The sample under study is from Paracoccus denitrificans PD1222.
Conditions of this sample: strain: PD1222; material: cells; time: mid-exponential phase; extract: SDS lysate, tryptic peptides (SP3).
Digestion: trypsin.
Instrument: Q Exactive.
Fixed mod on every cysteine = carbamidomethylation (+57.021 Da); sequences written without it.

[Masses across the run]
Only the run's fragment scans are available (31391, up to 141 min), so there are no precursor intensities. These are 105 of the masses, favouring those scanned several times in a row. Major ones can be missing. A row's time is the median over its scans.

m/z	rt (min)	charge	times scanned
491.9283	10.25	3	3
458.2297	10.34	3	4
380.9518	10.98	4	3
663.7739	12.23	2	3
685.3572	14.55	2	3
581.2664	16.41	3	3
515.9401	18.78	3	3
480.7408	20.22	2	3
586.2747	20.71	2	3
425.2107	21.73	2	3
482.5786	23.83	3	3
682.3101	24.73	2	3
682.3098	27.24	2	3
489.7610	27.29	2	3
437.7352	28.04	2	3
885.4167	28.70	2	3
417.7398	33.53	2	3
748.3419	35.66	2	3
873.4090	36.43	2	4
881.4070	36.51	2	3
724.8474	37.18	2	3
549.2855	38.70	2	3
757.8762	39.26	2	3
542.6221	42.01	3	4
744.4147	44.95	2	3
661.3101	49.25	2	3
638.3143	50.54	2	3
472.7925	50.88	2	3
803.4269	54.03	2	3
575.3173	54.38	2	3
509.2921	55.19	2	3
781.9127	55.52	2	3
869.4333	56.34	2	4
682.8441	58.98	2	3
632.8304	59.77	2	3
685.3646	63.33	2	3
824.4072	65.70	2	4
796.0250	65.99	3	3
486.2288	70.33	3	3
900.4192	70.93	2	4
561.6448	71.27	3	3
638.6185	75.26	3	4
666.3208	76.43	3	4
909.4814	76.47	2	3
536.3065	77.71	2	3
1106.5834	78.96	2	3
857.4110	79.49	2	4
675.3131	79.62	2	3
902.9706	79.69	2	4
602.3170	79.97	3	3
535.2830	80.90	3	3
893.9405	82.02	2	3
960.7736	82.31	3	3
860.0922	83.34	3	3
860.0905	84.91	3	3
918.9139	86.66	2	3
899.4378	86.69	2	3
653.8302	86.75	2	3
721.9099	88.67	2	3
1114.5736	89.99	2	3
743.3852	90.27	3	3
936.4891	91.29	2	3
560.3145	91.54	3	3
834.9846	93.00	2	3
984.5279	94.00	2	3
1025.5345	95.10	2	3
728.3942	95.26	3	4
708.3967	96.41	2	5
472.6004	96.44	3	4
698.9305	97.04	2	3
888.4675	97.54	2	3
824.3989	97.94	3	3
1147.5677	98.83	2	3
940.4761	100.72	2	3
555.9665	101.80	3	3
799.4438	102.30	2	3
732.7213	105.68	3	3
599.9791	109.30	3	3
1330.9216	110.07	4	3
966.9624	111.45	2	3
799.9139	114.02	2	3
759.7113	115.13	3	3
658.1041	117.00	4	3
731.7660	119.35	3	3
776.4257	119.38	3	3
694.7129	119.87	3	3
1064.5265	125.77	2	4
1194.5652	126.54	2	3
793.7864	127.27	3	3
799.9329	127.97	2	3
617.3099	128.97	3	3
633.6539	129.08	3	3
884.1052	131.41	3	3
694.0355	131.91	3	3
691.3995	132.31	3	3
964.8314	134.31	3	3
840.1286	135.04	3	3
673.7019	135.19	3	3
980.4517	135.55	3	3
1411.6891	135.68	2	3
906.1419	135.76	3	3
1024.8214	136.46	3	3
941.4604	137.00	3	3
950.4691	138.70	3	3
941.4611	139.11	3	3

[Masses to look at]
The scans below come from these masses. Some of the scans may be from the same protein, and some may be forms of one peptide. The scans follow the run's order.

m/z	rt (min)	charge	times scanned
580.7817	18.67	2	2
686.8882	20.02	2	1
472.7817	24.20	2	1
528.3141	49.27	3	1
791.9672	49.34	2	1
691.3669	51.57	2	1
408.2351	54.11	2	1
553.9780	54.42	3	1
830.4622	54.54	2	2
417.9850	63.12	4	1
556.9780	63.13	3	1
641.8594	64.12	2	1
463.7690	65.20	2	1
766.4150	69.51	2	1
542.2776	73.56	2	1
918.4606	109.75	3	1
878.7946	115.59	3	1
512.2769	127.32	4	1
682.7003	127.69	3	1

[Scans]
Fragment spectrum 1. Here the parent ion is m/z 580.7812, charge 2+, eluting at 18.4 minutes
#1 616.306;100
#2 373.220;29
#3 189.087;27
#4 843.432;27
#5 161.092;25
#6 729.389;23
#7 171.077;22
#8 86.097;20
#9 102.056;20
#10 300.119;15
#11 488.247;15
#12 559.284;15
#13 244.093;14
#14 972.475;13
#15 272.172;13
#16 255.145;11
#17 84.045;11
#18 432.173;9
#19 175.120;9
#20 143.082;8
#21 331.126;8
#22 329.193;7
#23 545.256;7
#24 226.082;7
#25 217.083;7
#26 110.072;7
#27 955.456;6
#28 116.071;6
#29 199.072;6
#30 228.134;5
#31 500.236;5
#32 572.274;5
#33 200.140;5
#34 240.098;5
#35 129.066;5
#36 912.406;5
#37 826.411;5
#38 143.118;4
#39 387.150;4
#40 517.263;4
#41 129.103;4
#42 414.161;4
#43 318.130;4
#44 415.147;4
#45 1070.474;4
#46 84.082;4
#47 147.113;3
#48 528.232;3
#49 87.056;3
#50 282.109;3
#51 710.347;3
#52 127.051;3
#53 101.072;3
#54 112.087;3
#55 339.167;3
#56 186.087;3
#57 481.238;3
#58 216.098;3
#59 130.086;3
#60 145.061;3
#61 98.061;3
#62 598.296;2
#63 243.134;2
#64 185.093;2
Assignment: TSENLGADTPR - 99%
Peak annotations:
#1 616.306;100 y6
#2 373.220;29 y3
#3 189.087;27 b2
#4 843.432;27 y8
#5 161.092;25 a2
#6 729.389;23 y7
#7 171.077;22 b2-H2O
#8 86.097;20 L/I immonium
#9 102.056;20 E immonium
#10 300.119;15 b3-H2O
#11 488.247;15 y4
#12 559.284;15 y5
#13 244.093;14 int(EN)
#14 972.475;13 y9
#15 272.172;13 y2
#16 255.145;11 y2-NH3
#17 84.045;11 E-H2O immonium
#18 432.173;9 b4
#19 175.120;9 y1
#20 143.082;8 unknown
#21 331.126;8 int(SEN)
#22 329.193;7 unknown
#23 545.256;7 b5
#24 226.082;7 int(EN-H2O)
#25 217.083;7 int(SE)
#26 110.072;7 unknown
#27 955.456;6 y9-NH3
#28 116.071;6 unknown
#29 199.072;6 int(SE-H2O)
#30 228.134;5 int(NL)
#31 500.236;5 unknown
#32 572.274;5 unknown
#33 200.140;5 int(NL-CO)
#34 240.098;5 unknown
#35 129.066;5 int(GA)
#36 912.406;5 unknown
#37 826.411;5 y8-NH3
#38 143.118;4 unknown
#39 387.150;4 unknown
#40 517.263;4 a5
#41 129.103;4 unknown
#42 414.161;4 b4-H2O
#43 318.130;4 b3
#44 415.147;4 b4-NH3
#45 1070.474;4 unknown
#46 84.082;4 unknown
#47 147.113;3 unknown
#48 528.232;3 b5-NH3
#49 87.056;3 N immonium
#50 282.109;3 unknown
#51 710.347;3 unknown
#52 127.051;3 unknown
#53 101.072;3 int(GA-CO)
#54 112.087;3 R-NH3 immonium
#55 339.167;3 unknown
#56 186.087;3 unknown
#57 481.238;3 unknown
#58 216.098;3 int(EN-CO)
#59 130.086;3 unknown
#60 145.061;3 unknown
#61 98.061;3 unknown
#62 598.296;2 y6-H2O
#63 243.134;2 unknown
#64 185.093;2 unknown

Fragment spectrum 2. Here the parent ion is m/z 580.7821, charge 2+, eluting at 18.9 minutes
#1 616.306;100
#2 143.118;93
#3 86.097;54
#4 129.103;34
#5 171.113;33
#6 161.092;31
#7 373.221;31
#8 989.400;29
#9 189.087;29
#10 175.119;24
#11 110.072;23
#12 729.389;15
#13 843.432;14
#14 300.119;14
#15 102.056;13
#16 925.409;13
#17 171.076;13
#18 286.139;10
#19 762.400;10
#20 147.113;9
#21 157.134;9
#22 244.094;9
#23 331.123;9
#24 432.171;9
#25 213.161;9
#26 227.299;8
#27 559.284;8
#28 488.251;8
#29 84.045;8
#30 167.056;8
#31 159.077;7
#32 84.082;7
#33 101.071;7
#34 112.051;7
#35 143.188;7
Same precursor as scan 1. Recurring here: that scan's b4, y1, y3, y4, y5, y6, y7 and y8.
Assignment: TSENLGADTPR - 99%
Peak annotations:
#1 616.306;100 y6
#2 143.118;93 int(LG-CO)
#3 86.097;54 L/I immonium
#4 129.103;34 unknown
#5 171.113;33 int(LG)
#6 161.092;31 a2
#7 373.221;31 y3
#8 989.400;29 unknown
#9 189.087;29 b2
#10 175.119;24 y1
#11 110.072;23 unknown
#12 729.389;15 y7
#13 843.432;14 y8
#14 300.119;14 b3-H2O
#15 102.056;13 E immonium
#16 925.409;13 unknown
#17 171.076;13 b2-H2O
#18 286.139;10 unknown
#19 762.400;10 unknown
#20 147.113;9 unknown
#21 157.134;9 unknown
#22 244.094;9 int(EN)
#23 331.123;9 int(SEN)
#24 432.171;9 b4
#25 213.161;9 unknown
#26 227.299;8 unknown
#27 559.284;8 y5
#28 488.251;8 y4
#29 84.045;8 E-H2O immonium
#30 167.056;8 unknown
#31 159.077;7 unknown
#32 84.082;7 unknown
#33 101.071;7 unknown
#34 112.051;7 unknown
#35 143.188;7 unknown

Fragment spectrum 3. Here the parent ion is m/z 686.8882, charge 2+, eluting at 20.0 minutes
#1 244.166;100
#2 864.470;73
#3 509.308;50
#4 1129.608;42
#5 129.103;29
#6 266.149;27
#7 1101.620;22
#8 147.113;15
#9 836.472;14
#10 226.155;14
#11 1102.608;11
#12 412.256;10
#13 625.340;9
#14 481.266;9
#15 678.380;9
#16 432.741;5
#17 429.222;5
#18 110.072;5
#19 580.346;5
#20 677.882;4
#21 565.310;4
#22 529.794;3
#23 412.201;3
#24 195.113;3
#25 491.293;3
Assignment: QGSRPVPAAPPAPK - 99%
Peak annotations:
#1 244.166;100 y2
#2 864.470;73 b9
#3 509.308;50 y5
#4 1129.608;42 b12
#5 129.103;29 y1-H2O
#6 266.149;27 int(APP)
#7 1101.620;22 a12
#8 147.113;15 y1
#9 836.472;14 a9
#10 226.155;14 y2-H2O
#11 1102.608;11 unknown
#12 412.256;10 y4
#13 625.340;9 b6
#14 481.266;9 b10²⁺
#15 678.380;9 p-NH3²⁺
#16 432.741;5 b9²⁺
#17 429.222;5 b4
#18 110.072;5 unknown
#19 580.346;5 y6
#20 677.882;4 p-H2O²⁺
#21 565.310;4 b12²⁺
#22 529.794;3 b11²⁺
#23 412.201;3 unknown
#24 195.113;3 int(PP)
#25 491.293;3 unknown

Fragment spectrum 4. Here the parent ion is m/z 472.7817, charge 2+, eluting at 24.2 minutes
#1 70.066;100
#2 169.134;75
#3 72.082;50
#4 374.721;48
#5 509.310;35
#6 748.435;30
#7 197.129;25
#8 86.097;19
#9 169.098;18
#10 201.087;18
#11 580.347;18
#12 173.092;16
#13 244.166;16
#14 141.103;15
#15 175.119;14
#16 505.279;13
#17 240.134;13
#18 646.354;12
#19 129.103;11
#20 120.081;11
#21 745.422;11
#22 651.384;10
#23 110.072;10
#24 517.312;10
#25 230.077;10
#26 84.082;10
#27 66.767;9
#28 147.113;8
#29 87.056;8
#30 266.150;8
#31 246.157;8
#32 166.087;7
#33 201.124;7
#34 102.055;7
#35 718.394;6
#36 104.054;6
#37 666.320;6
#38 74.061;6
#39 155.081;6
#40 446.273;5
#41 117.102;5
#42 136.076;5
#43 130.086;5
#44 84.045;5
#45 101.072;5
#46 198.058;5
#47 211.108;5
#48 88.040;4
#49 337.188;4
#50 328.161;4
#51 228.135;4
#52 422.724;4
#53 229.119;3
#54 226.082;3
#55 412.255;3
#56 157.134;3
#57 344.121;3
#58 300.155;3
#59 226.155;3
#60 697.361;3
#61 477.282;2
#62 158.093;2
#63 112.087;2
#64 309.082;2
Compared with scan 3, this peptide measures about 428.21 Da lighter. Recurring here: scan 3's y1, y2, y4, y5 and y6. Moved by the same mass: scan 3's b6 to 197.129 (b2 here).
Assignment: PVPAAPPAPK - 99%
Peak annotations:
#1 70.066;100 P immonium
#2 169.134;75 a2
#3 72.082;50 V immonium
#4 374.721;48 y8²⁺
#5 509.310;35 y5
#6 748.435;30 y8
#7 197.129;25 b2
#8 86.097;19 unknown
#9 169.098;18 int(PA)
#10 201.087;18 unknown
#11 580.347;18 y6
#12 173.092;16 unknown
#13 244.166;16 y2
#14 141.103;15 int(PA-CO)
#15 175.119;14 unknown
#16 505.279;13 int(PAAPPA)
#17 240.134;13 int(PAA)
#18 646.354;12 unknown
#19 129.103;11 y1-H2O
#20 120.081;11 unknown
#21 745.422;11 unknown
#22 651.384;10 y7
#23 110.072;10 unknown
#24 517.312;10 unknown
#25 230.077;10 unknown
#26 84.082;10 K-NH3 immonium
#27 66.767;9 unknown
#28 147.113;8 y1
#29 87.056;8 unknown
#30 266.150;8 int(APP)
#31 246.157;8 unknown
#32 166.087;7 unknown
#33 201.124;7 unknown
#34 102.055;7 unknown
#35 718.394;6 unknown
#36 104.054;6 unknown
#37 666.320;6 unknown
#38 74.061;6 unknown
#39 155.081;6 unknown
#40 446.273;5 unknown
#41 117.102;5 unknown
#42 136.076;5 unknown
#43 130.086;5 y1-NH3
#44 84.045;5 unknown
#45 101.072;5 unknown
#46 198.058;5 unknown
#47 211.108;5 unknown
#48 88.040;4 unknown
#49 337.188;4 int(PAAP)
#50 328.161;4 unknown
#51 228.135;4 unknown
#52 422.724;4 unknown
#53 229.119;3 unknown
#54 226.082;3 unknown
#55 412.255;3 y4
#56 157.134;3 unknown
#57 344.121;3 unknown
#58 300.155;3 unknown
#59 226.155;3 y2-H2O
#60 697.361;3 unknown
#61 477.282;2 unknown
#62 158.093;2 unknown
#63 112.087;2 unknown
#64 309.082;2 unknown

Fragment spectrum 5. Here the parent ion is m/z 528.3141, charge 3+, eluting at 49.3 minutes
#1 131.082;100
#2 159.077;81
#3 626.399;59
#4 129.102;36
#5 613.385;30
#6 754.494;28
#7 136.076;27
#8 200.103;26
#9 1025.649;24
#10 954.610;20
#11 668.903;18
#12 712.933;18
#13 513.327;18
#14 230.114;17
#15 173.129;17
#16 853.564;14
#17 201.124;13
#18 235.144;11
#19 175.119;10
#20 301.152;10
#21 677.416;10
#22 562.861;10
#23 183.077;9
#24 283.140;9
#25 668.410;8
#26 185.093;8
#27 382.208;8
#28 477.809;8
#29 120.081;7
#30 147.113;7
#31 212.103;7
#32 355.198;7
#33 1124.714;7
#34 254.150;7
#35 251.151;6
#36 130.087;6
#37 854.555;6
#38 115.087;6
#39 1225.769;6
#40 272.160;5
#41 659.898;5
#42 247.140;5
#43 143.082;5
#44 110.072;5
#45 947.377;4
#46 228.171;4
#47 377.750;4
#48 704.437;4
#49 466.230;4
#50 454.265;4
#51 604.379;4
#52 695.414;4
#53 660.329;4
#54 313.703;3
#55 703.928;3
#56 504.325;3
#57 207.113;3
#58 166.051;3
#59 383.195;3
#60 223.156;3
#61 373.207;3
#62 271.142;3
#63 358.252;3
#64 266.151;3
Assignment: SAAQTVATVKPLQIR - 99%
Peak annotations:
#1 131.082;100 a2
#2 159.077;81 b2
#3 626.399;59 y5
#4 129.102;36 unknown
#5 613.385;30 y11²⁺
#6 754.494;28 y6
#7 136.076;27 unknown
#8 200.103;26 int(AQ)
#9 1025.649;24 y9
#10 954.610;20 y8
#11 668.903;18 y12-NH3²⁺
#12 712.933;18 y13²⁺
#13 513.327;18 y9²⁺
#14 230.114;17 b3
#15 173.129;17 int(TV-CO)
#16 853.564;14 y7
#17 201.124;13 int(TV)
#18 235.144;11 unknown
#19 175.119;10 y1
#20 301.152;10 int(AQT)
#21 677.416;10 y12²⁺
#22 562.861;10 y10²⁺
#23 183.077;9 unknown
#24 283.140;9 int(AQT-H2O)
#25 668.410;8 y12-H2O²⁺
#26 185.093;8 unknown
#27 382.208;8 unknown
#28 477.809;8 y8²⁺
#29 120.081;7 unknown
#30 147.113;7 unknown
#31 212.103;7 b3-H2O
#32 355.198;7 unknown
#33 1124.714;7 y10
#34 254.150;7 int(TVA-H2O)
#35 251.151;6 unknown
#36 130.087;6 unknown
#37 854.555;6 unknown
#38 115.087;6 int(AA-CO)
#39 1225.769;6 y11
#40 272.160;5 int(TVA)
#41 659.898;5 unknown
#42 247.140;5 unknown
#43 143.082;5 int(AA)
#44 110.072;5 unknown
#45 947.377;4 unknown
#46 228.171;4 int(VK)
#47 377.750;4 y6²⁺
#48 704.437;4 unknown
#49 466.230;4 unknown
#50 454.265;4 unknown
#51 604.379;4 y11-H2O²⁺
#52 695.414;4 unknown
#53 660.329;4 unknown
#54 313.703;3 y5²⁺
#55 703.928;3 y13-H2O²⁺
#56 504.325;3 y9-H2O²⁺
#57 207.113;3 unknown
#58 166.051;3 unknown
#59 383.195;3 unknown
#60 223.156;3 unknown
#61 373.207;3 int(TVAT)
#62 271.142;3 int(AAQ)
#63 358.252;3 unknown
#64 266.151;3 unknown

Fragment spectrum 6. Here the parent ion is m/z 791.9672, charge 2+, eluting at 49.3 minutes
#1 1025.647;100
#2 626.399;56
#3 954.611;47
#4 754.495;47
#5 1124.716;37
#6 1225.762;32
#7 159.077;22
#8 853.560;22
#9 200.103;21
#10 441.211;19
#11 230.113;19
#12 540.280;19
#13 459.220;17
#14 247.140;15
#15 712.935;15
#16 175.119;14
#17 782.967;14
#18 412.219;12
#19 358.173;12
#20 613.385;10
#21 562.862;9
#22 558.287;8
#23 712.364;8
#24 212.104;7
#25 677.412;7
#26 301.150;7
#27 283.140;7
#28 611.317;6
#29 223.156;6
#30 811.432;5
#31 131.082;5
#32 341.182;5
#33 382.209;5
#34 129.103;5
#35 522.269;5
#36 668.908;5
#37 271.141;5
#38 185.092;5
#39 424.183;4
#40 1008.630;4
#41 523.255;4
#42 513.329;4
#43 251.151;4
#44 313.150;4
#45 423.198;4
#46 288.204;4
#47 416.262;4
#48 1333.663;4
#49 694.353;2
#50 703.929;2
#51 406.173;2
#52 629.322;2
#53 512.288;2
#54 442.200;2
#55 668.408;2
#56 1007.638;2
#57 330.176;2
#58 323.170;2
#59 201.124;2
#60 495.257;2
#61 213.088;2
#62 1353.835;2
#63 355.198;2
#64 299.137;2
Same neutral mass as scan 5, in a different charge state and at about the same time. The peaks in common include that scan's y9, y9²⁺, y10, y10²⁺, y11, y11²⁺, y12²⁺ and y13²⁺.
Assignment: SAAQTVATVKPLQIR - 99%
Peak annotations:
#1 1025.647;100 y9
#2 626.399;56 y5
#3 954.611;47 y8
#4 754.495;47 y6
#5 1124.716;37 y10
#6 1225.762;32 y11
#7 159.077;22 b2
#8 853.560;22 y7
#9 200.103;21 int(AQ)
#10 441.211;19 b5-H2O
#11 230.113;19 b3
#12 540.280;19 b6-H2O
#13 459.220;17 b5
#14 247.140;15 unknown
#15 712.935;15 y13²⁺
#16 175.119;14 y1
#17 782.967;14 p-H2O²⁺
#18 412.219;12 unknown
#19 358.173;12 b4
#20 613.385;10 y11²⁺
#21 562.862;9 y10²⁺
#22 558.287;8 b6
#23 712.364;8 b8-H2O
#24 212.104;7 b3-H2O
#25 677.412;7 y12²⁺
#26 301.150;7 int(AQT)
#27 283.140;7 int(AQT-H2O)
#28 611.317;6 b7-H2O
#29 223.156;6 unknown
#30 811.432;5 b9-H2O
#31 131.082;5 a2
#32 341.182;5 unknown
#33 382.209;5 unknown
#34 129.103;5 unknown
#35 522.269;5 unknown
#36 668.908;5 y12-NH3²⁺
#37 271.141;5 int(AAQ)
#38 185.092;5 unknown
#39 424.183;4 unknown
#40 1008.630;4 y9-NH3
#41 523.255;4 unknown
#42 513.329;4 y9²⁺
#43 251.151;4 unknown
#44 313.150;4 unknown
#45 423.198;4 unknown
#46 288.204;4 y2
#47 416.262;4 y3
#48 1333.663;4 unknown
#49 694.353;2 unknown
#50 703.929;2 y13-H2O²⁺
#51 406.173;2 unknown
#52 629.322;2 b7
#53 512.288;2 unknown
#54 442.200;2 unknown
#55 668.408;2 y12-H2O²⁺
#56 1007.638;2 y9-H2O
#57 330.176;2 a4
#58 323.170;2 unknown
#59 201.124;2 int(TV)
#60 495.257;2 unknown
#61 213.088;2 unknown
#62 1353.835;2 unknown
#63 355.198;2 unknown
#64 299.137;2 unknown

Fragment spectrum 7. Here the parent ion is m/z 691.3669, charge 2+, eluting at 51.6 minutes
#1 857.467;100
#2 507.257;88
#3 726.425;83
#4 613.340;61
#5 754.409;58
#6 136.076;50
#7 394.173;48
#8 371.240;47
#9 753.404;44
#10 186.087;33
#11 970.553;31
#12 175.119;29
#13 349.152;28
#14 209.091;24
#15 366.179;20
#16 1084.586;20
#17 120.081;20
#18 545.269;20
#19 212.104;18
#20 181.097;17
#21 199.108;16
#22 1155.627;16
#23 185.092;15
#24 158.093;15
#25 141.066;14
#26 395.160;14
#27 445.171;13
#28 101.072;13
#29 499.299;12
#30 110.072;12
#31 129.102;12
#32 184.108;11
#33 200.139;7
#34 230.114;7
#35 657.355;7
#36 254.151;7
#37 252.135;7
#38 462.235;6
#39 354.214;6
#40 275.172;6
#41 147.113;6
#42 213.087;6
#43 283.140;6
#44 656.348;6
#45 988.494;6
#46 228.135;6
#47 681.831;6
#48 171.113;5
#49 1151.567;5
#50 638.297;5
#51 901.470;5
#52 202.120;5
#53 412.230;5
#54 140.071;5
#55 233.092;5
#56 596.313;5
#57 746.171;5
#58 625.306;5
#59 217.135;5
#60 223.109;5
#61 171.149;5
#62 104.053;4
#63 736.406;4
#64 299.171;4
Assignment: EPANLMINQPVR - 99%
Peak annotations:
#1 857.467;100 y7
#2 507.257;88 b5-H2O
#3 726.425;83 y6
#4 613.340;61 y5
#5 754.409;58 unknown
#6 136.076;50 unknown
#7 394.173;48 b4-H2O
#8 371.240;47 y3
#9 753.404;44 unknown
#10 186.087;33 int(AN)
#11 970.553;31 y8
#12 175.119;29 y1
#13 349.152;28 unknown
#14 209.091;24 b2-H2O
#15 366.179;20 unknown
#16 1084.586;20 y9
#17 120.081;20 unknown
#18 545.269;20 unknown
#19 212.104;18 unknown
#20 181.097;17 unknown
#21 199.108;16 a2
#22 1155.627;16 y10
#23 185.092;15 unknown
#24 158.093;15 y1-NH3
#25 141.066;14 unknown
#26 395.160;14 b4-NH3
#27 445.171;13 unknown
#28 101.072;13 Q immonium
#29 499.299;12 y4
#30 110.072;12 unknown
#31 129.102;12 unknown
#32 184.108;11 unknown
#33 200.139;7 int(NL-CO)
#34 230.114;7 unknown
#35 657.355;7 unknown
#36 254.151;7 unknown
#37 252.135;7 unknown
#38 462.235;6 unknown
#39 354.214;6 y3-NH3
#40 275.172;6 unknown
#41 147.113;6 unknown
#42 213.087;6 unknown
#43 283.140;6 int(PAN)
#44 656.348;6 unknown
#45 988.494;6 unknown
#46 228.135;6 int(NL)
#47 681.831;6 unknown
#48 171.113;5 unknown
#49 1151.567;5 unknown
#50 638.297;5 b6-H2O
#51 901.470;5 unknown
#52 202.120;5 unknown
#53 412.230;5 unknown
#54 140.071;5 unknown
#55 233.092;5 unknown
#56 596.313;5 y5-NH3
#57 746.171;5 unknown
#58 625.306;5 unknown
#59 217.135;5 unknown
#60 223.109;5 unknown
#61 171.149;5 unknown
#62 104.053;4 M immonium
#63 736.406;4 unknown
#64 299.171;4 int(ANL)
Looks chimeric with: QTYSFPPFHGAK, charge 2, m/z 690.34; its peaks: y1 147.113, b2 230.114, y3 275.172, y4 412.230, y6 656.348, y7 753.404

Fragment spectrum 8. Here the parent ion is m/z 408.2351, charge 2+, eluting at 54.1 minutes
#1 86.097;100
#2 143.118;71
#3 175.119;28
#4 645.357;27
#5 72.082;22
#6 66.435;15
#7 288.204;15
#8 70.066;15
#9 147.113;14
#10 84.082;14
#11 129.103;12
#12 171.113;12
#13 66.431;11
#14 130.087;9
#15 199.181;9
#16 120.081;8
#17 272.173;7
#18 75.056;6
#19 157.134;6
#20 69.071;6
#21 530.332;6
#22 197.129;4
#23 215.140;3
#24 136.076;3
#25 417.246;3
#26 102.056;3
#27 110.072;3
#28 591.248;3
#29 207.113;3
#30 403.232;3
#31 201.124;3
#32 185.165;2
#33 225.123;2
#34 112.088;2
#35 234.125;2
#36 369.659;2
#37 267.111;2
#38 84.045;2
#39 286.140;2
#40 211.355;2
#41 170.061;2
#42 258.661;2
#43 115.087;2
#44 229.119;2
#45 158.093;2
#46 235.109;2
Assignment: GIDLEIR - 95%
Peak annotations:
#1 86.097;100 L/I immonium
#2 143.118;71 a2
#3 175.119;28 y1
#4 645.357;27 y5
#5 72.082;22 unknown
#6 66.435;15 unknown
#7 288.204;15 y2
#8 70.066;15 unknown
#9 147.113;14 unknown
#10 84.082;14 unknown
#11 129.103;12 unknown
#12 171.113;12 b2
#13 66.431;11 unknown
#14 130.087;9 unknown
#15 199.181;9 unknown
#16 120.081;8 unknown
#17 272.173;7 unknown
#18 75.056;6 unknown
#19 157.134;6 unknown
#20 69.071;6 unknown
#21 530.332;6 y4
#22 197.129;4 unknown
#23 215.140;3 unknown
#24 136.076;3 unknown
#25 417.246;3 y3
#26 102.056;3 E immonium
#27 110.072;3 unknown
#28 591.248;3 unknown
#29 207.113;3 unknown
#30 403.232;3 unknown
#31 201.124;3 int(ID-CO)
#32 185.165;2 unknown
#33 225.123;2 unknown
#34 112.088;2 R-NH3 immonium
#35 234.125;2 unknown
#36 369.659;2 unknown
#37 267.111;2 unknown
#38 84.045;2 E-H2O immonium
#39 286.140;2 b3
#40 211.355;2 unknown
#41 170.061;2 unknown
#42 258.661;2 unknown
#43 115.087;2 unknown
#44 229.119;2 int(ID)
#45 158.093;2 y1-NH3
#46 235.109;2 unknown

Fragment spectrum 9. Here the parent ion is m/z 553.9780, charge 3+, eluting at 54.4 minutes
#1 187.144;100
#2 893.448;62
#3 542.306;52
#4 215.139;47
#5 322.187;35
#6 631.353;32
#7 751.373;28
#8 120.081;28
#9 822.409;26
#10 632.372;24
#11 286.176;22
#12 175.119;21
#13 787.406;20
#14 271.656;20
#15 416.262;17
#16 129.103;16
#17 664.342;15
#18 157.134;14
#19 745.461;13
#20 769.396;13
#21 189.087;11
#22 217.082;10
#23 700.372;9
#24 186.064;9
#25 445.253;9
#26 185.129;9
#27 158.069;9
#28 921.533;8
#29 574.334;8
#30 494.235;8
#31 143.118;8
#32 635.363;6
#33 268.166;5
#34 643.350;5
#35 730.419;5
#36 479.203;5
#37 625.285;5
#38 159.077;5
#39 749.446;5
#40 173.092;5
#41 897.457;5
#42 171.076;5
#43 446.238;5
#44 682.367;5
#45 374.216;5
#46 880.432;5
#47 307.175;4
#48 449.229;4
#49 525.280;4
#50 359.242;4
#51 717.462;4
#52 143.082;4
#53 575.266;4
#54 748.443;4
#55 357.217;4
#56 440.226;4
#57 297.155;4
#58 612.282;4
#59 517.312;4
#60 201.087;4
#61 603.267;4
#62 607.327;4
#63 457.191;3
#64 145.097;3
Assignment: KLSVFGIQSGTPAQAR - 99%
Peak annotations:
#1 187.144;100 unknown
#2 893.448;62 unknown
#3 542.306;52 y5
#4 215.139;47 unknown
#5 322.187;35 unknown
#6 631.353;32 unknown
#7 751.373;28 unknown
#8 120.081;28 F immonium
#9 822.409;26 unknown
#10 632.372;24 b6
#11 286.176;22 unknown
#12 175.119;21 y1
#13 787.406;20 y8
#14 271.656;20 y5²⁺
#15 416.262;17 unknown
#16 129.103;16 unknown
#17 664.342;15 unknown
#18 157.134;14 unknown
#19 745.461;13 b7
#20 769.396;13 y8-H2O
#21 189.087;11 unknown
#22 217.082;10 unknown
#23 700.372;9 y7
#24 186.064;9 unknown
#25 445.253;9 y4
#26 185.129;9 unknown
#27 158.069;9 unknown
#28 921.533;8 unknown
#29 574.334;8 unknown
#30 494.235;8 unknown
#31 143.118;8 unknown
#32 635.363;6 unknown
#33 268.166;5 unknown
#34 643.350;5 y6
#35 730.419;5 unknown
#36 479.203;5 unknown
#37 625.285;5 unknown
#38 159.077;5 unknown
#39 749.446;5 unknown
#40 173.092;5 unknown
#41 897.457;5 y9-H2O
#42 171.076;5 unknown
#43 446.238;5 int(FGIQ)
#44 682.367;5 y7-H2O
#45 374.216;5 y3
#46 880.432;5 unknown
#47 307.175;4 unknown
#48 449.229;4 y9-H2O²⁺
#49 525.280;4 y5-NH3
#50 359.242;4 unknown
#51 717.462;4 a7
#52 143.082;4 unknown
#53 575.266;4 unknown
#54 748.443;4 unknown
#55 357.217;4 unknown
#56 440.226;4 unknown
#57 297.155;4 int(PAQ)
#58 612.282;4 unknown
#59 517.312;4 unknown
#60 201.087;4 unknown
#61 603.267;4 unknown
#62 607.327;4 unknown
#63 457.191;3 unknown
#64 145.097;3 unknown
Looks chimeric with: TLAASGIGDFR, charge 2, m/z 554.29; its peaks: b2 215.139, b3 286.176, y2 322.187, y4 494.235, y6 664.342, y7 751.373, y8 822.409, y9 893.448

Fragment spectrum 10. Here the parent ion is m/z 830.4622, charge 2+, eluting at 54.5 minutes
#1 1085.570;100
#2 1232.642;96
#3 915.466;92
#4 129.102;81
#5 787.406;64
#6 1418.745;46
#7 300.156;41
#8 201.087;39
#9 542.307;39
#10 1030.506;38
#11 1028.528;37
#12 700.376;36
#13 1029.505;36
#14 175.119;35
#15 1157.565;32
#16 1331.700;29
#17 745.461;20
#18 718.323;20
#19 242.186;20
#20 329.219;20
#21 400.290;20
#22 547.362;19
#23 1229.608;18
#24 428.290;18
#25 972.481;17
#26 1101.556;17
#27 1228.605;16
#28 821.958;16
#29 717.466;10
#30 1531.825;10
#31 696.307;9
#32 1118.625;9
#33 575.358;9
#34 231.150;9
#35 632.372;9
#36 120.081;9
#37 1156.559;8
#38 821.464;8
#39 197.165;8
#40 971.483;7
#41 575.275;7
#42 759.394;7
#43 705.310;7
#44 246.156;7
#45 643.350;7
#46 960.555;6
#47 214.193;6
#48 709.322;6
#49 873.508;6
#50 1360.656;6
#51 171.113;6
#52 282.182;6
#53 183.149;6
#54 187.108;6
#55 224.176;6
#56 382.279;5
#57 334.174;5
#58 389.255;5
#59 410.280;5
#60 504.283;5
Same neutral mass as scan 9, at another charge and at about the same time. Shared peaks include scan 9's b6, b7, y1, y5, y6, y7 and y8.
Assignment: KLSVFGIQSGTPAQAR - 99%
Peak annotations:
#1 1085.570;100 y11
#2 1232.642;96 y12
#3 915.466;92 y9
#4 129.102;81 unknown
#5 787.406;64 y8
#6 1418.745;46 y14
#7 300.156;41 unknown
#8 201.087;39 unknown
#9 542.307;39 y5
#10 1030.506;38 unknown
#11 1028.528;37 unknown
#12 700.376;36 y7
#13 1029.505;36 unknown
#14 175.119;35 y1
#15 1157.565;32 unknown
#16 1331.700;29 y13
#17 745.461;20 b7
#18 718.323;20 unknown
#19 242.186;20 b2
#20 329.219;20 b3
#21 400.290;20 a4
#22 547.362;19 a5
#23 1229.608;18 unknown
#24 428.290;18 b4
#25 972.481;17 unknown
#26 1101.556;17 unknown
#27 1228.605;16 unknown
#28 821.958;16 p-NH3²⁺
#29 717.466;10 a7
#30 1531.825;10 y15
#31 696.307;9 unknown
#32 1118.625;9 b11
#33 575.358;9 b5
#34 231.150;9 unknown
#35 632.372;9 b6
#36 120.081;9 F immonium
#37 1156.559;8 unknown
#38 821.464;8 p-H2O²⁺
#39 197.165;8 unknown
#40 971.483;7 unknown
#41 575.275;7 unknown
#42 759.394;7 unknown
#43 705.310;7 unknown
#44 246.156;7 y2
#45 643.350;7 y6
#46 960.555;6 b9
#47 214.193;6 a2
#48 709.322;6 unknown
#49 873.508;6 unknown
#50 1360.656;6 unknown
#51 171.113;6 int(GI)
#52 282.182;6 unknown
#53 183.149;6 unknown
#54 187.108;6 int(SV)
#55 224.176;6 b2-H2O
#56 382.279;5 unknown
#57 334.174;5 int(SVF)
#58 389.255;5 unknown
#59 410.280;5 b4-H2O
#60 504.283;5 unknown

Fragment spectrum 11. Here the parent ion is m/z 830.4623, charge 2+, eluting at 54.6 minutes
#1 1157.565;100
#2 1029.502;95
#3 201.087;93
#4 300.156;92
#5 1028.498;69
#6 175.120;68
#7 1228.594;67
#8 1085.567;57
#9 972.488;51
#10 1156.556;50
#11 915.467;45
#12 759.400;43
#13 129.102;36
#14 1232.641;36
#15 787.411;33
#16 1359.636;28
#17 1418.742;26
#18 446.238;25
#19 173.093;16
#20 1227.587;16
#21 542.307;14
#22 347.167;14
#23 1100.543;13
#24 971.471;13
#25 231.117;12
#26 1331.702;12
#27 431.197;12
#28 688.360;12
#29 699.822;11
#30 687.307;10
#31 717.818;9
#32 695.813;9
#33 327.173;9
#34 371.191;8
The same precursor as scan 10 and at about the same time. Shared peaks include scan 10's y1, y5, y8, y9, y11, y12, y13 and y14.
Assignment: KLSVFGIQSGTPAQAR - 99%
Peak annotations:
#1 1157.565;100 unknown
#2 1029.502;95 unknown
#3 201.087;93 unknown
#4 300.156;92 unknown
#5 1028.498;69 unknown
#6 175.120;68 y1
#7 1228.594;67 unknown
#8 1085.567;57 y11
#9 972.488;51 unknown
#10 1156.556;50 unknown
#11 915.467;45 y9
#12 759.400;43 unknown
#13 129.102;36 unknown
#14 1232.641;36 y12
#15 787.411;33 y8
#16 1359.636;28 unknown
#17 1418.742;26 y14
#18 446.238;25 int(FGIQ)
#19 173.093;16 unknown
#20 1227.587;16 unknown
#21 542.307;14 y5
#22 347.167;14 unknown
#23 1100.543;13 unknown
#24 971.471;13 unknown
#25 231.117;12 unknown
#26 1331.702;12 y13
#27 431.197;12 unknown
#28 688.360;12 unknown
#29 699.822;11 unknown
#30 687.307;10 unknown
#31 717.818;9 unknown
#32 695.813;9 unknown
#33 327.173;9 unknown
#34 371.191;8 unknown

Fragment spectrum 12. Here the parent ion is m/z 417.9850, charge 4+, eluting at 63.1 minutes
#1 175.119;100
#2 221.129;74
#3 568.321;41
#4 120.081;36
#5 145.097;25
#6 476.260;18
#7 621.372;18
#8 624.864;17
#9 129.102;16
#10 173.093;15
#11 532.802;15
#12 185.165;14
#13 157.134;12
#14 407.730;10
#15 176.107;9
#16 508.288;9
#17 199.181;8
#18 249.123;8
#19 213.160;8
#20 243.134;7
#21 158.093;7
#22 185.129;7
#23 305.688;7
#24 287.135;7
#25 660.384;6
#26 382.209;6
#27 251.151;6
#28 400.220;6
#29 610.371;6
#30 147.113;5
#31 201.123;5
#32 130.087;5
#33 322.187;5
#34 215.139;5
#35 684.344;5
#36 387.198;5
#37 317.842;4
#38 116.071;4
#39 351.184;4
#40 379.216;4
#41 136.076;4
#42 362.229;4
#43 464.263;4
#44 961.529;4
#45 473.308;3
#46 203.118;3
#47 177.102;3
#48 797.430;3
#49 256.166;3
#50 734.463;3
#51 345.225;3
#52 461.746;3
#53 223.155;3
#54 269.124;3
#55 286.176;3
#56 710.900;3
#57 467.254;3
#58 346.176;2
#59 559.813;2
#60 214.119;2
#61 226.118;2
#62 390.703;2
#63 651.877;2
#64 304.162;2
Assignment: TFTAIALHLTGRPDR - 99%
Peak annotations:
#1 175.119;100 y1
#2 221.129;74 a2
#3 568.321;41 y10²⁺
#4 120.081;36 F immonium
#5 145.097;25 int(TA-CO)
#6 476.260;18 y8²⁺
#7 621.372;18 unknown
#8 624.864;17 y11²⁺
#9 129.102;16 unknown
#10 173.093;15 int(TA)
#11 532.802;15 y9²⁺
#12 185.165;14 unknown
#13 157.134;12 int(AI-CO)
#14 407.730;10 y7²⁺
#15 176.107;9 unknown
#16 508.288;9 unknown
#17 199.181;8 unknown
#18 249.123;8 b2
#19 213.160;8 unknown
#20 243.134;7 unknown
#21 158.093;7 y1-NH3
#22 185.129;7 int(AI)
#23 305.688;7 unknown
#24 287.135;7 unknown
#25 660.384;6 y12²⁺
#26 382.209;6 unknown
#27 251.151;6 int(LH)
#28 400.220;6 unknown
#29 610.371;6 unknown
#30 147.113;5 unknown
#31 201.123;5 unknown
#32 130.087;5 unknown
#33 322.187;5 int(ALH)
#34 215.139;5 int(LT)
#35 684.344;5 y6-NH3
#36 387.198;5 y3
#37 317.842;4 y8³⁺
#38 116.071;4 unknown
#39 351.184;4 y6²⁺
#40 379.216;4 y10³⁺
#41 136.076;4 unknown
#42 362.229;4 unknown
#43 464.263;4 unknown
#44 961.529;4 unknown
#45 473.308;3 unknown
#46 203.118;3 unknown
#47 177.102;3 unknown
#48 797.430;3 y7-NH3
#49 256.166;3 int(AIA)
#50 734.463;3 unknown
#51 345.225;3 unknown
#52 461.746;3 unknown
#53 223.155;3 int(LH-CO)
#54 269.124;3 unknown
#55 286.176;3 int(TAI)
#56 710.900;3 y13²⁺
#57 467.254;3 y8-H2O²⁺
#58 346.176;2 unknown
#59 559.813;2 unknown
#60 214.119;2 unknown
#61 226.118;2 unknown
#62 390.703;2 unknown
#63 651.877;2 unknown
#64 304.162;2 unknown

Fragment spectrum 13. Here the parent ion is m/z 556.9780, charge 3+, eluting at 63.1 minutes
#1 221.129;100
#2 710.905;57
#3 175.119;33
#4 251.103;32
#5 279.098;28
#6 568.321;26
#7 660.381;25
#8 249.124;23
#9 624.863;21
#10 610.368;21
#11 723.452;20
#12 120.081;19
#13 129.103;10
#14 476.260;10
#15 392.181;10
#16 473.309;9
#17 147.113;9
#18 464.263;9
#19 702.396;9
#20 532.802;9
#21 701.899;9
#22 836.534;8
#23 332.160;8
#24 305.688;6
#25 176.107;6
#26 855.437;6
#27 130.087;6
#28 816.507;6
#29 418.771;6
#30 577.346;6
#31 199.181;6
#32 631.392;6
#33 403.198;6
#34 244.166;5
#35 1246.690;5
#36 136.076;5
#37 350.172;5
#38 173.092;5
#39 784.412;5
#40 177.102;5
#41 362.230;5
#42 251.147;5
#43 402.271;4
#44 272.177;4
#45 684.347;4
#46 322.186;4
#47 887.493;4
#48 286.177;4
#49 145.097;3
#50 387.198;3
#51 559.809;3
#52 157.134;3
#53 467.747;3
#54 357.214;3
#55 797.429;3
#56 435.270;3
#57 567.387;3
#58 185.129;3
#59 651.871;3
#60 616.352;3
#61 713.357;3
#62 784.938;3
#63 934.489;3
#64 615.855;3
Same neutral mass as scan 12, in a different charge state and at about the same time. Shared peaks include scan 12's y1, y3, y8²⁺, y9²⁺, y10²⁺, y11²⁺, y12²⁺ and y13²⁺.
Assignment: TFTAIALHLTGRPDR - 99%
Peak annotations:
#1 221.129;100 a2
#2 710.905;57 y13²⁺
#3 175.119;33 y1
#4 251.103;32 unknown
#5 279.098;28 unknown
#6 568.321;26 y10²⁺
#7 660.381;25 y12²⁺
#8 249.124;23 b2
#9 624.863;21 y11²⁺
#10 610.368;21 unknown
#11 723.452;20 unknown
#12 120.081;19 F immonium
#13 129.103;10 unknown
#14 476.260;10 y8²⁺
#15 392.181;10 unknown
#16 473.309;9 unknown
#17 147.113;9 unknown
#18 464.263;9 unknown
#19 702.396;9 y13-NH3²⁺
#20 532.802;9 y9²⁺
#21 701.899;9 y13-H2O²⁺
#22 836.534;8 unknown
#23 332.160;8 b3-H2O
#24 305.688;6 unknown
#25 176.107;6 unknown
#26 855.437;6 unknown
#27 130.087;6 unknown
#28 816.507;6 unknown
#29 418.771;6 unknown
#30 577.346;6 unknown
#31 199.181;6 unknown
#32 631.392;6 unknown
#33 403.198;6 b4-H2O
#34 244.166;5 unknown
#35 1246.690;5 unknown
#36 136.076;5 unknown
#37 350.172;5 b3
#38 173.092;5 int(TA)
#39 784.412;5 unknown
#40 177.102;5 unknown
#41 362.230;5 unknown
#42 251.147;5 unknown
#43 402.271;4 unknown
#44 272.177;4 unknown
#45 684.347;4 y6-NH3
#46 322.186;4 int(ALH)
#47 887.493;4 unknown
#48 286.177;4 int(TAI)
#49 145.097;3 int(TA-CO)
#50 387.198;3 y3
#51 559.809;3 y10-NH3²⁺
#52 157.134;3 int(AI-CO)
#53 467.747;3 y8-NH3²⁺
#54 357.214;3 int(TAIA)
#55 797.429;3 y7-NH3
#56 435.270;3 int(IALH)
#57 567.387;3 unknown
#58 185.129;3 int(AI)
#59 651.871;3 y12-NH3²⁺
#60 616.352;3 y11-NH3²⁺
#61 713.357;3 unknown
#62 784.938;3 unknown
#63 934.489;3 y8-NH3
#64 615.855;3 y11-H2O²⁺

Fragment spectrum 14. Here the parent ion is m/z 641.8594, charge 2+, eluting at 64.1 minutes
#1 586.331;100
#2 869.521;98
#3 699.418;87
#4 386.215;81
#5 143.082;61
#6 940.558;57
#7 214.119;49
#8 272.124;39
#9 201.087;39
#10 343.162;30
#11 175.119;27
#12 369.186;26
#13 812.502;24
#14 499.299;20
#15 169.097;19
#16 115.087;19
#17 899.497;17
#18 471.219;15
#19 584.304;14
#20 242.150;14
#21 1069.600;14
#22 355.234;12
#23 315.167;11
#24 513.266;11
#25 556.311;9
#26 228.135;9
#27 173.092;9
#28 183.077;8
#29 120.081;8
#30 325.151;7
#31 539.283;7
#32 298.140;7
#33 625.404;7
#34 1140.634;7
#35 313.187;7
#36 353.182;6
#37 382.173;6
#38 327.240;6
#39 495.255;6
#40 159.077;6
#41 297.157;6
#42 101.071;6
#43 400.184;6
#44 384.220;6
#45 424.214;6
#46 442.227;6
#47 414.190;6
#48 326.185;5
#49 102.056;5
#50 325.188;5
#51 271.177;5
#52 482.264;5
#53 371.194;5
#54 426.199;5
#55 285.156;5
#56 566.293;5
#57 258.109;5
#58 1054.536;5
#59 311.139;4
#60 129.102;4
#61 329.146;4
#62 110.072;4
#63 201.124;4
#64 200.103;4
Assignment: AAAEAGLISLPGGR - 99%
Peak annotations:
#1 586.331;100 y6
#2 869.521;98 y9
#3 699.418;87 y7
#4 386.215;81 y4
#5 143.082;61 b2
#6 940.558;57 y10
#7 214.119;49 b3
#8 272.124;39 int(AAE)
#9 201.087;39 int(AE)
#10 343.162;30 b4
#11 175.119;27 y1
#12 369.186;26 y4-NH3
#13 812.502;24 y8
#14 499.299;20 y5
#15 169.097;19 unknown
#16 115.087;19 a2
#17 899.497;17 unknown
#18 471.219;15 b6
#19 584.304;14 b7
#20 242.150;14 int(AGL)
#21 1069.600;14 y11
#22 355.234;12 int(AGLI)
#23 315.167;11 a4
#24 513.266;11 unknown
#25 556.311;9 a7
#26 228.135;9 unknown
#27 173.092;9 int(AE-CO)
#28 183.077;8 int(AE-H2O)
#29 120.081;8 unknown
#30 325.151;7 b4-H2O
#31 539.283;7 unknown
#32 298.140;7 unknown
#33 625.404;7 unknown
#34 1140.634;7 y12
#35 313.187;7 unknown
#36 353.182;6 unknown
#37 382.173;6 unknown
#38 327.240;6 unknown
#39 495.255;6 unknown
#40 159.077;6 unknown
#41 297.157;6 unknown
#42 101.071;6 unknown
#43 400.184;6 unknown
#44 384.220;6 unknown
#45 424.214;6 unknown
#46 442.227;6 unknown
#47 414.190;6 unknown
#48 326.185;5 unknown
#49 102.056;5 E immonium
#50 325.188;5 int(LPGG)
#51 271.177;5 unknown
#52 482.264;5 unknown
#53 371.194;5 int(EAGL)
#54 426.199;5 unknown
#55 285.156;5 unknown
#56 566.293;5 b7-H2O
#57 258.109;5 int(EAG)
#58 1054.536;5 unknown
#59 311.139;4 unknown
#60 129.102;4 unknown
#61 329.146;4 int(AEAG)
#62 110.072;4 unknown
#63 201.124;4 int(IS)
#64 200.103;4 unknown

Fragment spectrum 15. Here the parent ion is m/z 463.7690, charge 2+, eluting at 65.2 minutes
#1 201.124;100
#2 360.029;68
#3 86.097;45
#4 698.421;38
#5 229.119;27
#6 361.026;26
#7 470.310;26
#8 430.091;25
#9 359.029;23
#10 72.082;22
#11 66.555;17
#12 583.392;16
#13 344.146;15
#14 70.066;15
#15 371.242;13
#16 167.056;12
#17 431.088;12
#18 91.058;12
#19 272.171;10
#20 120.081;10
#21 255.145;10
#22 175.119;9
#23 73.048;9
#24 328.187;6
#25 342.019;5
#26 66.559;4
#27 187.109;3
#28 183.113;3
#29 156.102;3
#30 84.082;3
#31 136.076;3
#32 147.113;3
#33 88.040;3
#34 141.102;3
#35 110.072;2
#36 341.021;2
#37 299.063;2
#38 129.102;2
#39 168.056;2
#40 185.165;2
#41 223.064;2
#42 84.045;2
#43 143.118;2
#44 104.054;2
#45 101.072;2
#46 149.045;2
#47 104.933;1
Assignment: DIDLVVPR - 99%
Peak annotations:
#1 201.124;100 a2
#2 360.029;68 unknown
#3 86.097;45 L/I immonium
#4 698.421;38 y6
#5 229.119;27 b2
#6 361.026;26 unknown
#7 470.310;26 y4
#8 430.091;25 unknown
#9 359.029;23 unknown
#10 72.082;22 V immonium
#11 66.555;17 unknown
#12 583.392;16 y5
#13 344.146;15 b3
#14 70.066;15 P immonium
#15 371.242;13 y3
#16 167.056;12 unknown
#17 431.088;12 unknown
#18 91.058;12 unknown
#19 272.171;10 y2
#20 120.081;10 unknown
#21 255.145;10 y2-NH3
#22 175.119;9 y1
#23 73.048;9 unknown
#24 328.187;6 int(DLV)
#25 342.019;5 unknown
#26 66.559;4 unknown
#27 187.109;3 unknown
#28 183.113;3 unknown
#29 156.102;3 unknown
#30 84.082;3 unknown
#31 136.076;3 unknown
#32 147.113;3 unknown
#33 88.040;3 a1
#34 141.102;3 unknown
#35 110.072;2 unknown
#36 341.021;2 unknown
#37 299.063;2 unknown
#38 129.102;2 unknown
#39 168.056;2 unknown
#40 185.165;2 unknown
#41 223.064;2 unknown
#42 84.045;2 unknown
#43 143.118;2 unknown
#44 104.054;2 unknown
#45 101.072;2 unknown
#46 149.045;2 unknown
#47 104.933;1 unknown

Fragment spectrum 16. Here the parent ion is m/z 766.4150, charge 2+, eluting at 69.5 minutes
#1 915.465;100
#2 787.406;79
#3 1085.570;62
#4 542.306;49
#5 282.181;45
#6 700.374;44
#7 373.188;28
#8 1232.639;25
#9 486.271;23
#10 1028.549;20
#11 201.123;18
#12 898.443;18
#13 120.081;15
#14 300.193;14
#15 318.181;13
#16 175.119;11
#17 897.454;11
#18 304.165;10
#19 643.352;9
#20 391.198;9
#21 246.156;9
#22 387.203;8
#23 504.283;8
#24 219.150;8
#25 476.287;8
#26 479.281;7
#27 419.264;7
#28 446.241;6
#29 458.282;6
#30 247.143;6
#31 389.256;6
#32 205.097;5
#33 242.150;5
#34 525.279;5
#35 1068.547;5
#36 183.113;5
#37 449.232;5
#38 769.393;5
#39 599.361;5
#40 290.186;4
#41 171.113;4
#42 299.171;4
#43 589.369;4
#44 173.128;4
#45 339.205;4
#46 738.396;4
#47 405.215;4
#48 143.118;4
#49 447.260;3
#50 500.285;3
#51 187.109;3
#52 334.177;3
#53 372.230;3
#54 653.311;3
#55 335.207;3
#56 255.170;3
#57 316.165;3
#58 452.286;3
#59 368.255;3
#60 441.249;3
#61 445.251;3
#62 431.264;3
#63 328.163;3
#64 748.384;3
Compared with scan 10, the neutral mass is about 128.09 Da lighter. Shared peaks include scan 10's y2, y5, y6, y7, y8, y9, y11 and y12. Moved by the same mass: scan 10's b3 to 201.123 (b2 here), b4 to 300.193 (b3 here), b5 to 447.260 (b4 here), b6 to 504.283 (b5 here).
Assignment: LSVFGIQSGTPAQAR - 99%
Peak annotations:
#1 915.465;100 y9
#2 787.406;79 y8
#3 1085.570;62 y11
#4 542.306;49 y5
#5 282.181;45 b3-H2O
#6 700.374;44 y7
#7 373.188;28 unknown
#8 1232.639;25 y12
#9 486.271;23 b5-H2O
#10 1028.549;20 y10
#11 201.123;18 b2
#12 898.443;18 y9-NH3
#13 120.081;15 F immonium
#14 300.193;14 b3
#15 318.181;13 int(FGI)
#16 175.119;11 y1
#17 897.454;11 y9-H2O
#18 304.165;10 int(VFG)
#19 643.352;9 y6
#20 391.198;9 int(SVFG)
#21 246.156;9 y2
#22 387.203;8 unknown
#23 504.283;8 b5
#24 219.150;8 int(VF-CO)
#25 476.287;8 a5
#26 479.281;7 unknown
#27 419.264;7 a4
#28 446.241;6 int(FGIQ)
#29 458.282;6 unknown
#30 247.143;6 int(VF)
#31 389.256;6 unknown
#32 205.097;5 int(FG)
#33 242.150;5 int(IQ)
#34 525.279;5 y5-NH3
#35 1068.547;5 y11-NH3
#36 183.113;5 b2-H2O
#37 449.232;5 y9-H2O²⁺
#38 769.393;5 y8-H2O
#39 599.361;5 b6-H2O
#40 290.186;4 unknown
#41 171.113;4 int(GI)
#42 299.171;4 int(GIQ)
#43 589.369;4 unknown
#44 173.128;4 a2
#45 339.205;4 unknown
#46 738.396;4 unknown
#47 405.215;4 unknown
#48 143.118;4 int(GI-CO)
#49 447.260;3 b4
#50 500.285;3 unknown
#51 187.109;3 int(SV)
#52 334.177;3 int(SVF)
#53 372.230;3 unknown
#54 653.311;3 unknown
#55 335.207;3 unknown
#56 255.170;3 unknown
#57 316.165;3 int(SVF-H2O)
#58 452.286;3 unknown
#59 368.255;3 unknown
#60 441.249;3 unknown
#61 445.251;3 y4
#62 431.264;3 unknown
#63 328.163;3 unknown
#64 748.384;3 unknown

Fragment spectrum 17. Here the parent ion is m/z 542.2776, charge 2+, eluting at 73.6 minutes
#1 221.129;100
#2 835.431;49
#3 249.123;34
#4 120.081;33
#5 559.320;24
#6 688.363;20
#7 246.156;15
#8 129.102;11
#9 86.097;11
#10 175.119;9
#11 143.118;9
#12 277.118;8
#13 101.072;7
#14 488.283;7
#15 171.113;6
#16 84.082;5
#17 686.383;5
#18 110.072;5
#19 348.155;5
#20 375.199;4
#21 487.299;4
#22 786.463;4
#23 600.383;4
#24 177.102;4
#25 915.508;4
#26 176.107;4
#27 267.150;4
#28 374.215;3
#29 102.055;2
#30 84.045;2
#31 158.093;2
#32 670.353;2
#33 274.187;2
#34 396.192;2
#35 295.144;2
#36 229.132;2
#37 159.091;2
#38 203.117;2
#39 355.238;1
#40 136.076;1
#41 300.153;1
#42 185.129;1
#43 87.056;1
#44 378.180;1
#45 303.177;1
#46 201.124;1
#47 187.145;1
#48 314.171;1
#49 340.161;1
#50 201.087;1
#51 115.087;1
Assignment: TFFEALEAR - 99%
Peak annotations:
#1 221.129;100 a2
#2 835.431;49 y7
#3 249.123;34 b2
#4 120.081;33 F immonium
#5 559.320;24 y5
#6 688.363;20 y6
#7 246.156;15 y2
#8 129.102;11 unknown
#9 86.097;11 L/I immonium
#10 175.119;9 y1
#11 143.118;9 unknown
#12 277.118;8 int(FE)
#13 101.072;7 unknown
#14 488.283;7 y4
#15 171.113;6 unknown
#16 84.082;5 unknown
#17 686.383;5 unknown
#18 110.072;5 unknown
#19 348.155;5 int(FEA)
#20 375.199;4 y3
#21 487.299;4 unknown
#22 786.463;4 unknown
#23 600.383;4 unknown
#24 177.102;4 unknown
#25 915.508;4 unknown
#26 176.107;4 unknown
#27 267.150;4 int(FF-CO)
#28 374.215;3 unknown
#29 102.055;2 E immonium
#30 84.045;2 E-H2O immonium
#31 158.093;2 y1-NH3
#32 670.353;2 y6-H2O
#33 274.187;2 unknown
#34 396.192;2 b3
#35 295.144;2 int(FF)
#36 229.132;2 y2-NH3
#37 159.091;2 unknown
#38 203.117;2 unknown
#39 355.238;1 unknown
#40 136.076;1 unknown
#41 300.153;1 unknown
#42 185.129;1 int(AL)
#43 87.056;1 unknown
#44 378.180;1 b3-H2O
#45 303.177;1 unknown
#46 201.124;1 unknown
#47 187.145;1 unknown
#48 314.171;1 int(EAL)
#49 340.161;1 unknown
#50 201.087;1 int(EA)
#51 115.087;1 unknown

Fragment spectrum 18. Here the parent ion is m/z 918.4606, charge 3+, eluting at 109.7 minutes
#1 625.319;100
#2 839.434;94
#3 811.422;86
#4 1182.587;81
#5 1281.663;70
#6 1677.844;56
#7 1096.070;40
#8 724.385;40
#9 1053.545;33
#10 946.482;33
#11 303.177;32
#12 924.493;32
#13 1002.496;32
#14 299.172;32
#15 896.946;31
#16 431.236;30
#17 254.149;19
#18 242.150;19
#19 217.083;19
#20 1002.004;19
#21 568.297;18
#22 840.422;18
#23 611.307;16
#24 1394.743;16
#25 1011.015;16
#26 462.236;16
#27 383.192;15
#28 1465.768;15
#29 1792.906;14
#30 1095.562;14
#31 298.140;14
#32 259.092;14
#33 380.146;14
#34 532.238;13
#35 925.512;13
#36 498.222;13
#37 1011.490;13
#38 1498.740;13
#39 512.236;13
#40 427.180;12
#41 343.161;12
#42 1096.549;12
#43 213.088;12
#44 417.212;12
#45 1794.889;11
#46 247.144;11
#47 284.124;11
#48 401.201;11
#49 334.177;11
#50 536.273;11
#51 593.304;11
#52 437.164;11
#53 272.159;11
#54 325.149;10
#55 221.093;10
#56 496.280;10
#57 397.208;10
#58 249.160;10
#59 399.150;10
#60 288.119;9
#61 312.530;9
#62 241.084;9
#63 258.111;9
Assignment: LASEYGLQVDPDALVEELSVGHQQR - 99%
Peak annotations:
#1 625.319;100 y5
#2 839.434;94 y15²⁺
#3 811.422;86 y7
#4 1182.587;81 y10
#5 1281.663;70 y11
#6 1677.844;56 y15
#7 1096.070;40 unknown
#8 724.385;40 y6
#9 1053.545;33 y9
#10 946.482;33 y17²⁺
#11 303.177;32 y2
#12 924.493;32 y8
#13 1002.496;32 unknown
#14 299.172;32 int(GLQ)
#15 896.946;31 y16²⁺
#16 431.236;30 y3
#17 254.149;19 b3-H2O
#18 242.150;19 int(LQ)
#19 217.083;19 int(SE)
#20 1002.004;19 y18-NH3²⁺
#21 568.297;18 y4
#22 840.422;18 unknown
#23 611.307;16 unknown
#24 1394.743;16 y12
#25 1011.015;16 unknown
#26 462.236;16 int(YGLQ)
#27 383.192;15 b4-H2O
#28 1465.768;15 y13
#29 1792.906;14 y16
#30 1095.562;14 y20²⁺
#31 298.140;14 unknown
#32 259.092;14 int(EE)
#33 380.146;14 int(SEY)
#34 532.238;13 unknown
#35 925.512;13 unknown
#36 498.222;13 unknown
#37 1011.490;13 unknown
#38 1498.740;13 unknown
#39 512.236;13 unknown
#40 427.180;12 int(VDPD)
#41 343.161;12 int(QVD)
#42 1096.549;12 unknown
#43 213.088;12 int(DP)
#44 417.212;12 unknown
#45 1794.889;11 unknown
#46 247.144;11 unknown
#47 284.124;11 int(PDA)
#48 401.201;11 b4
#49 334.177;11 int(YGL)
#50 536.273;11 unknown
#51 593.304;11 unknown
#52 437.164;11 int(SEYG)
#53 272.159;11 b3
#54 325.149;10 unknown
#55 221.093;10 int(YG)
#56 496.280;10 int(PDALV)
#57 397.208;10 y7-H2O²⁺
#58 249.160;10 unknown
#59 399.150;10 int(DPDA)
#60 288.119;9 int(ASE)
#61 312.530;9 unknown
#62 241.084;9 int(EE-H2O)
#63 258.111;9 unknown

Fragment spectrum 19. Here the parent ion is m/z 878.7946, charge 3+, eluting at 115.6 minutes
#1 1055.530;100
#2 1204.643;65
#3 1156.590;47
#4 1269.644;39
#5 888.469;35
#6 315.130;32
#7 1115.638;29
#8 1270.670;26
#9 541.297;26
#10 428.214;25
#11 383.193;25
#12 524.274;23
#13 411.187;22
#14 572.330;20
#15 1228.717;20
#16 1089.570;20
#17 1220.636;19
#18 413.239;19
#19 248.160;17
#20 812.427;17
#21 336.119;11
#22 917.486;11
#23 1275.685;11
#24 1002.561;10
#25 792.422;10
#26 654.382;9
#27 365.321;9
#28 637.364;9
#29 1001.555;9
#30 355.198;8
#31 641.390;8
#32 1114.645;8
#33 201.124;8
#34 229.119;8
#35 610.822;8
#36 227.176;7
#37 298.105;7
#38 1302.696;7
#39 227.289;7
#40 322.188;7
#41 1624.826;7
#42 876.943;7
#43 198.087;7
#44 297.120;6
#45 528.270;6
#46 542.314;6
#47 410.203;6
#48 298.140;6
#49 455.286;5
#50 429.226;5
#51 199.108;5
Assignment: QADILILDEPTGVLTPAEADHLFR - 90%
Peak annotations:
#1 1055.530;100 y9
#2 1204.643;65 unknown
#3 1156.590;47 y10
#4 1269.644;39 y11
#5 888.469;35 unknown
#6 315.130;32 b3
#7 1115.638;29 unknown
#8 1270.670;26 unknown
#9 541.297;26 b5
#10 428.214;25 b4
#11 383.193;25 unknown
#12 524.274;23 b5-NH3
#13 411.187;22 b4-NH3
#14 572.330;20 y4
#15 1228.717;20 unknown
#16 1089.570;20 unknown
#17 1220.636;19 unknown
#18 413.239;19 int(ADIL)
#19 248.160;17 unknown
#20 812.427;17 y15²⁺
#21 336.119;11 unknown
#22 917.486;11 unknown
#23 1275.685;11 unknown
#24 1002.561;10 unknown
#25 792.422;10 unknown
#26 654.382;9 b6
#27 365.321;9 unknown
#28 637.364;9 b6-NH3
#29 1001.555;9 unknown
#30 355.198;8 int(PTGV)
#31 641.390;8 unknown
#32 1114.645;8 unknown
#33 201.124;8 int(DI-CO)
#34 229.119;8 int(DI)
#35 610.822;8 unknown
#36 227.176;7 int(IL)
#37 298.105;7 b3-NH3
#38 1302.696;7 unknown
#39 227.289;7 unknown
#40 322.188;7 y2
#41 1624.826;7 unknown
#42 876.943;7 y16²⁺
#43 198.087;7 unknown
#44 297.120;6 b3-H2O
#45 528.270;6 y9²⁺
#46 542.314;6 unknown
#47 410.203;6 b4-H2O
#48 298.140;6 int(PAE)
#49 455.286;5 int(DILI)
#50 429.226;5 unknown
#51 199.108;5 int(PT)

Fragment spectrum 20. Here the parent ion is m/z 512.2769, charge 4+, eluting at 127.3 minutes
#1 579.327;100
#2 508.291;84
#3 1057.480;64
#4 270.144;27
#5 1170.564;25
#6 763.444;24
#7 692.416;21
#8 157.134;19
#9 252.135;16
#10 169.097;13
Assignment: IFCHALDAELLAIAGLYR - 90%
Peak annotations:
#1 579.327;100 y5
#2 508.291;84 y4
#3 1057.480;64 b9
#4 270.144;27 unknown
#5 1170.564;25 b10
#6 763.444;24 y7
#7 692.416;21 y6
#8 157.134;19 unknown
#9 252.135;16 unknown
#10 169.097;13 unknown

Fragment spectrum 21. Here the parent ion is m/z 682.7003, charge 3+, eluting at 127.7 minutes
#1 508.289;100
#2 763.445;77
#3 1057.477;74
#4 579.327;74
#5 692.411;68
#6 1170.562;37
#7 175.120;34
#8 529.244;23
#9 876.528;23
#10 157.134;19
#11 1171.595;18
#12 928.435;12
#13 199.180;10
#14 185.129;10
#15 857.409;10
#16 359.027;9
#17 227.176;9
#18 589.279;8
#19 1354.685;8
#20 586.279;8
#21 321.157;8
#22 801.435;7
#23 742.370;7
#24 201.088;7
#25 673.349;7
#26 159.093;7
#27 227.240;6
The same neutral mass as scan 20, in a different charge state and at about the same time. Shared peaks include that scan's b9, b10, y4, y5, y6 and y7.
Assignment: IFCHALDAELLAIAGLYR - 99%
Peak annotations:
#1 508.289;100 y4
#2 763.445;77 y7
#3 1057.477;74 b9
#4 579.327;74 y5
#5 692.411;68 y6
#6 1170.562;37 b10
#7 175.120;34 y1
#8 529.244;23 b9²⁺
#9 876.528;23 y8
#10 157.134;19 int(AL-CO)
#11 1171.595;18 unknown
#12 928.435;12 b8
#13 199.180;10 int(LL-CO)
#14 185.129;10 int(AL)
#15 857.409;10 unknown
#16 359.027;9 unknown
#17 227.176;9 int(LL)
#18 589.279;8 unknown
#19 1354.685;8 b12
#20 586.279;8 unknown
#21 321.157;8 y2-NH3
#22 801.435;7 unknown
#23 742.370;7 b6
#24 201.088;7 int(AE)
#25 673.349;7 unknown
#26 159.093;7 unknown
#27 227.240;6 unknown

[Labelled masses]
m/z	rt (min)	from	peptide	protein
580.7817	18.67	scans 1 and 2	TSENLGADTPR	minC
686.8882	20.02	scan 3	QGSRPVPAAPPAPK	minC
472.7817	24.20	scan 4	PVPAAPPAPK	minC
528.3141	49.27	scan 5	SAAQTVATVKPLQIR	minC
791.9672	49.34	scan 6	SAAQTVATVKPLQIR	minC
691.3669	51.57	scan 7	EPANLMINQPVR	minC
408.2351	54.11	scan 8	GIDLEIR	Nucleoside ABC transporter ATP-binding protein (A1AZE5)
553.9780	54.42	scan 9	KLSVFGIQSGTPAQAR	minC
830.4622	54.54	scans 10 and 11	KLSVFGIQSGTPAQAR	minC
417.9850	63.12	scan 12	TFTAIALHLTGRPDR	minC
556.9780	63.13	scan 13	TFTAIALHLTGRPDR	minC
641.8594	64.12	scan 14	AAAEAGLISLPGGR	minC
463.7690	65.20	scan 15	DIDLVVPR	Nucleoside ABC transporter ATP-binding protein (A1AZE5)
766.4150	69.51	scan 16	LSVFGIQSGTPAQAR	minC
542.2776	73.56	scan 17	TFFEALEAR	minC
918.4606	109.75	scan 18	LASEYGLQVDPDALVEELSVGHQQR	Nucleoside ABC transporter ATP-binding protein (A1AZE5)
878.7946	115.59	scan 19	QADILILDEPTGVLTPAEADHLFR	Nucleoside ABC transporter ATP-binding protein (A1AZE5)
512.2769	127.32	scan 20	IFCHALDAELLAIAGLYR	minC
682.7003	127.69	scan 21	IFCHALDAELLAIAGLYR	minC

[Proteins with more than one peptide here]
- Scans 1, 2, 3, 4, 5, 6, 7, 9, 10, 11, 12, 13, 14, 16, 17, 20 and 21: 11 peptides of Probable septum site-determining protein MinC (minC, A1BB80). These scans cover residues 6-20, 23-46, 86-115, 125-150 and 202-230 of its 248 residues.
- Scans 8, 15, 18 and 19: 4 peptides of Nucleoside ABC transporter ATP-binding protein (Pden_0527, A1AZE5). These scans cover residues 30-37, 132-156, 166-189 and 283-289 of its 541 residues.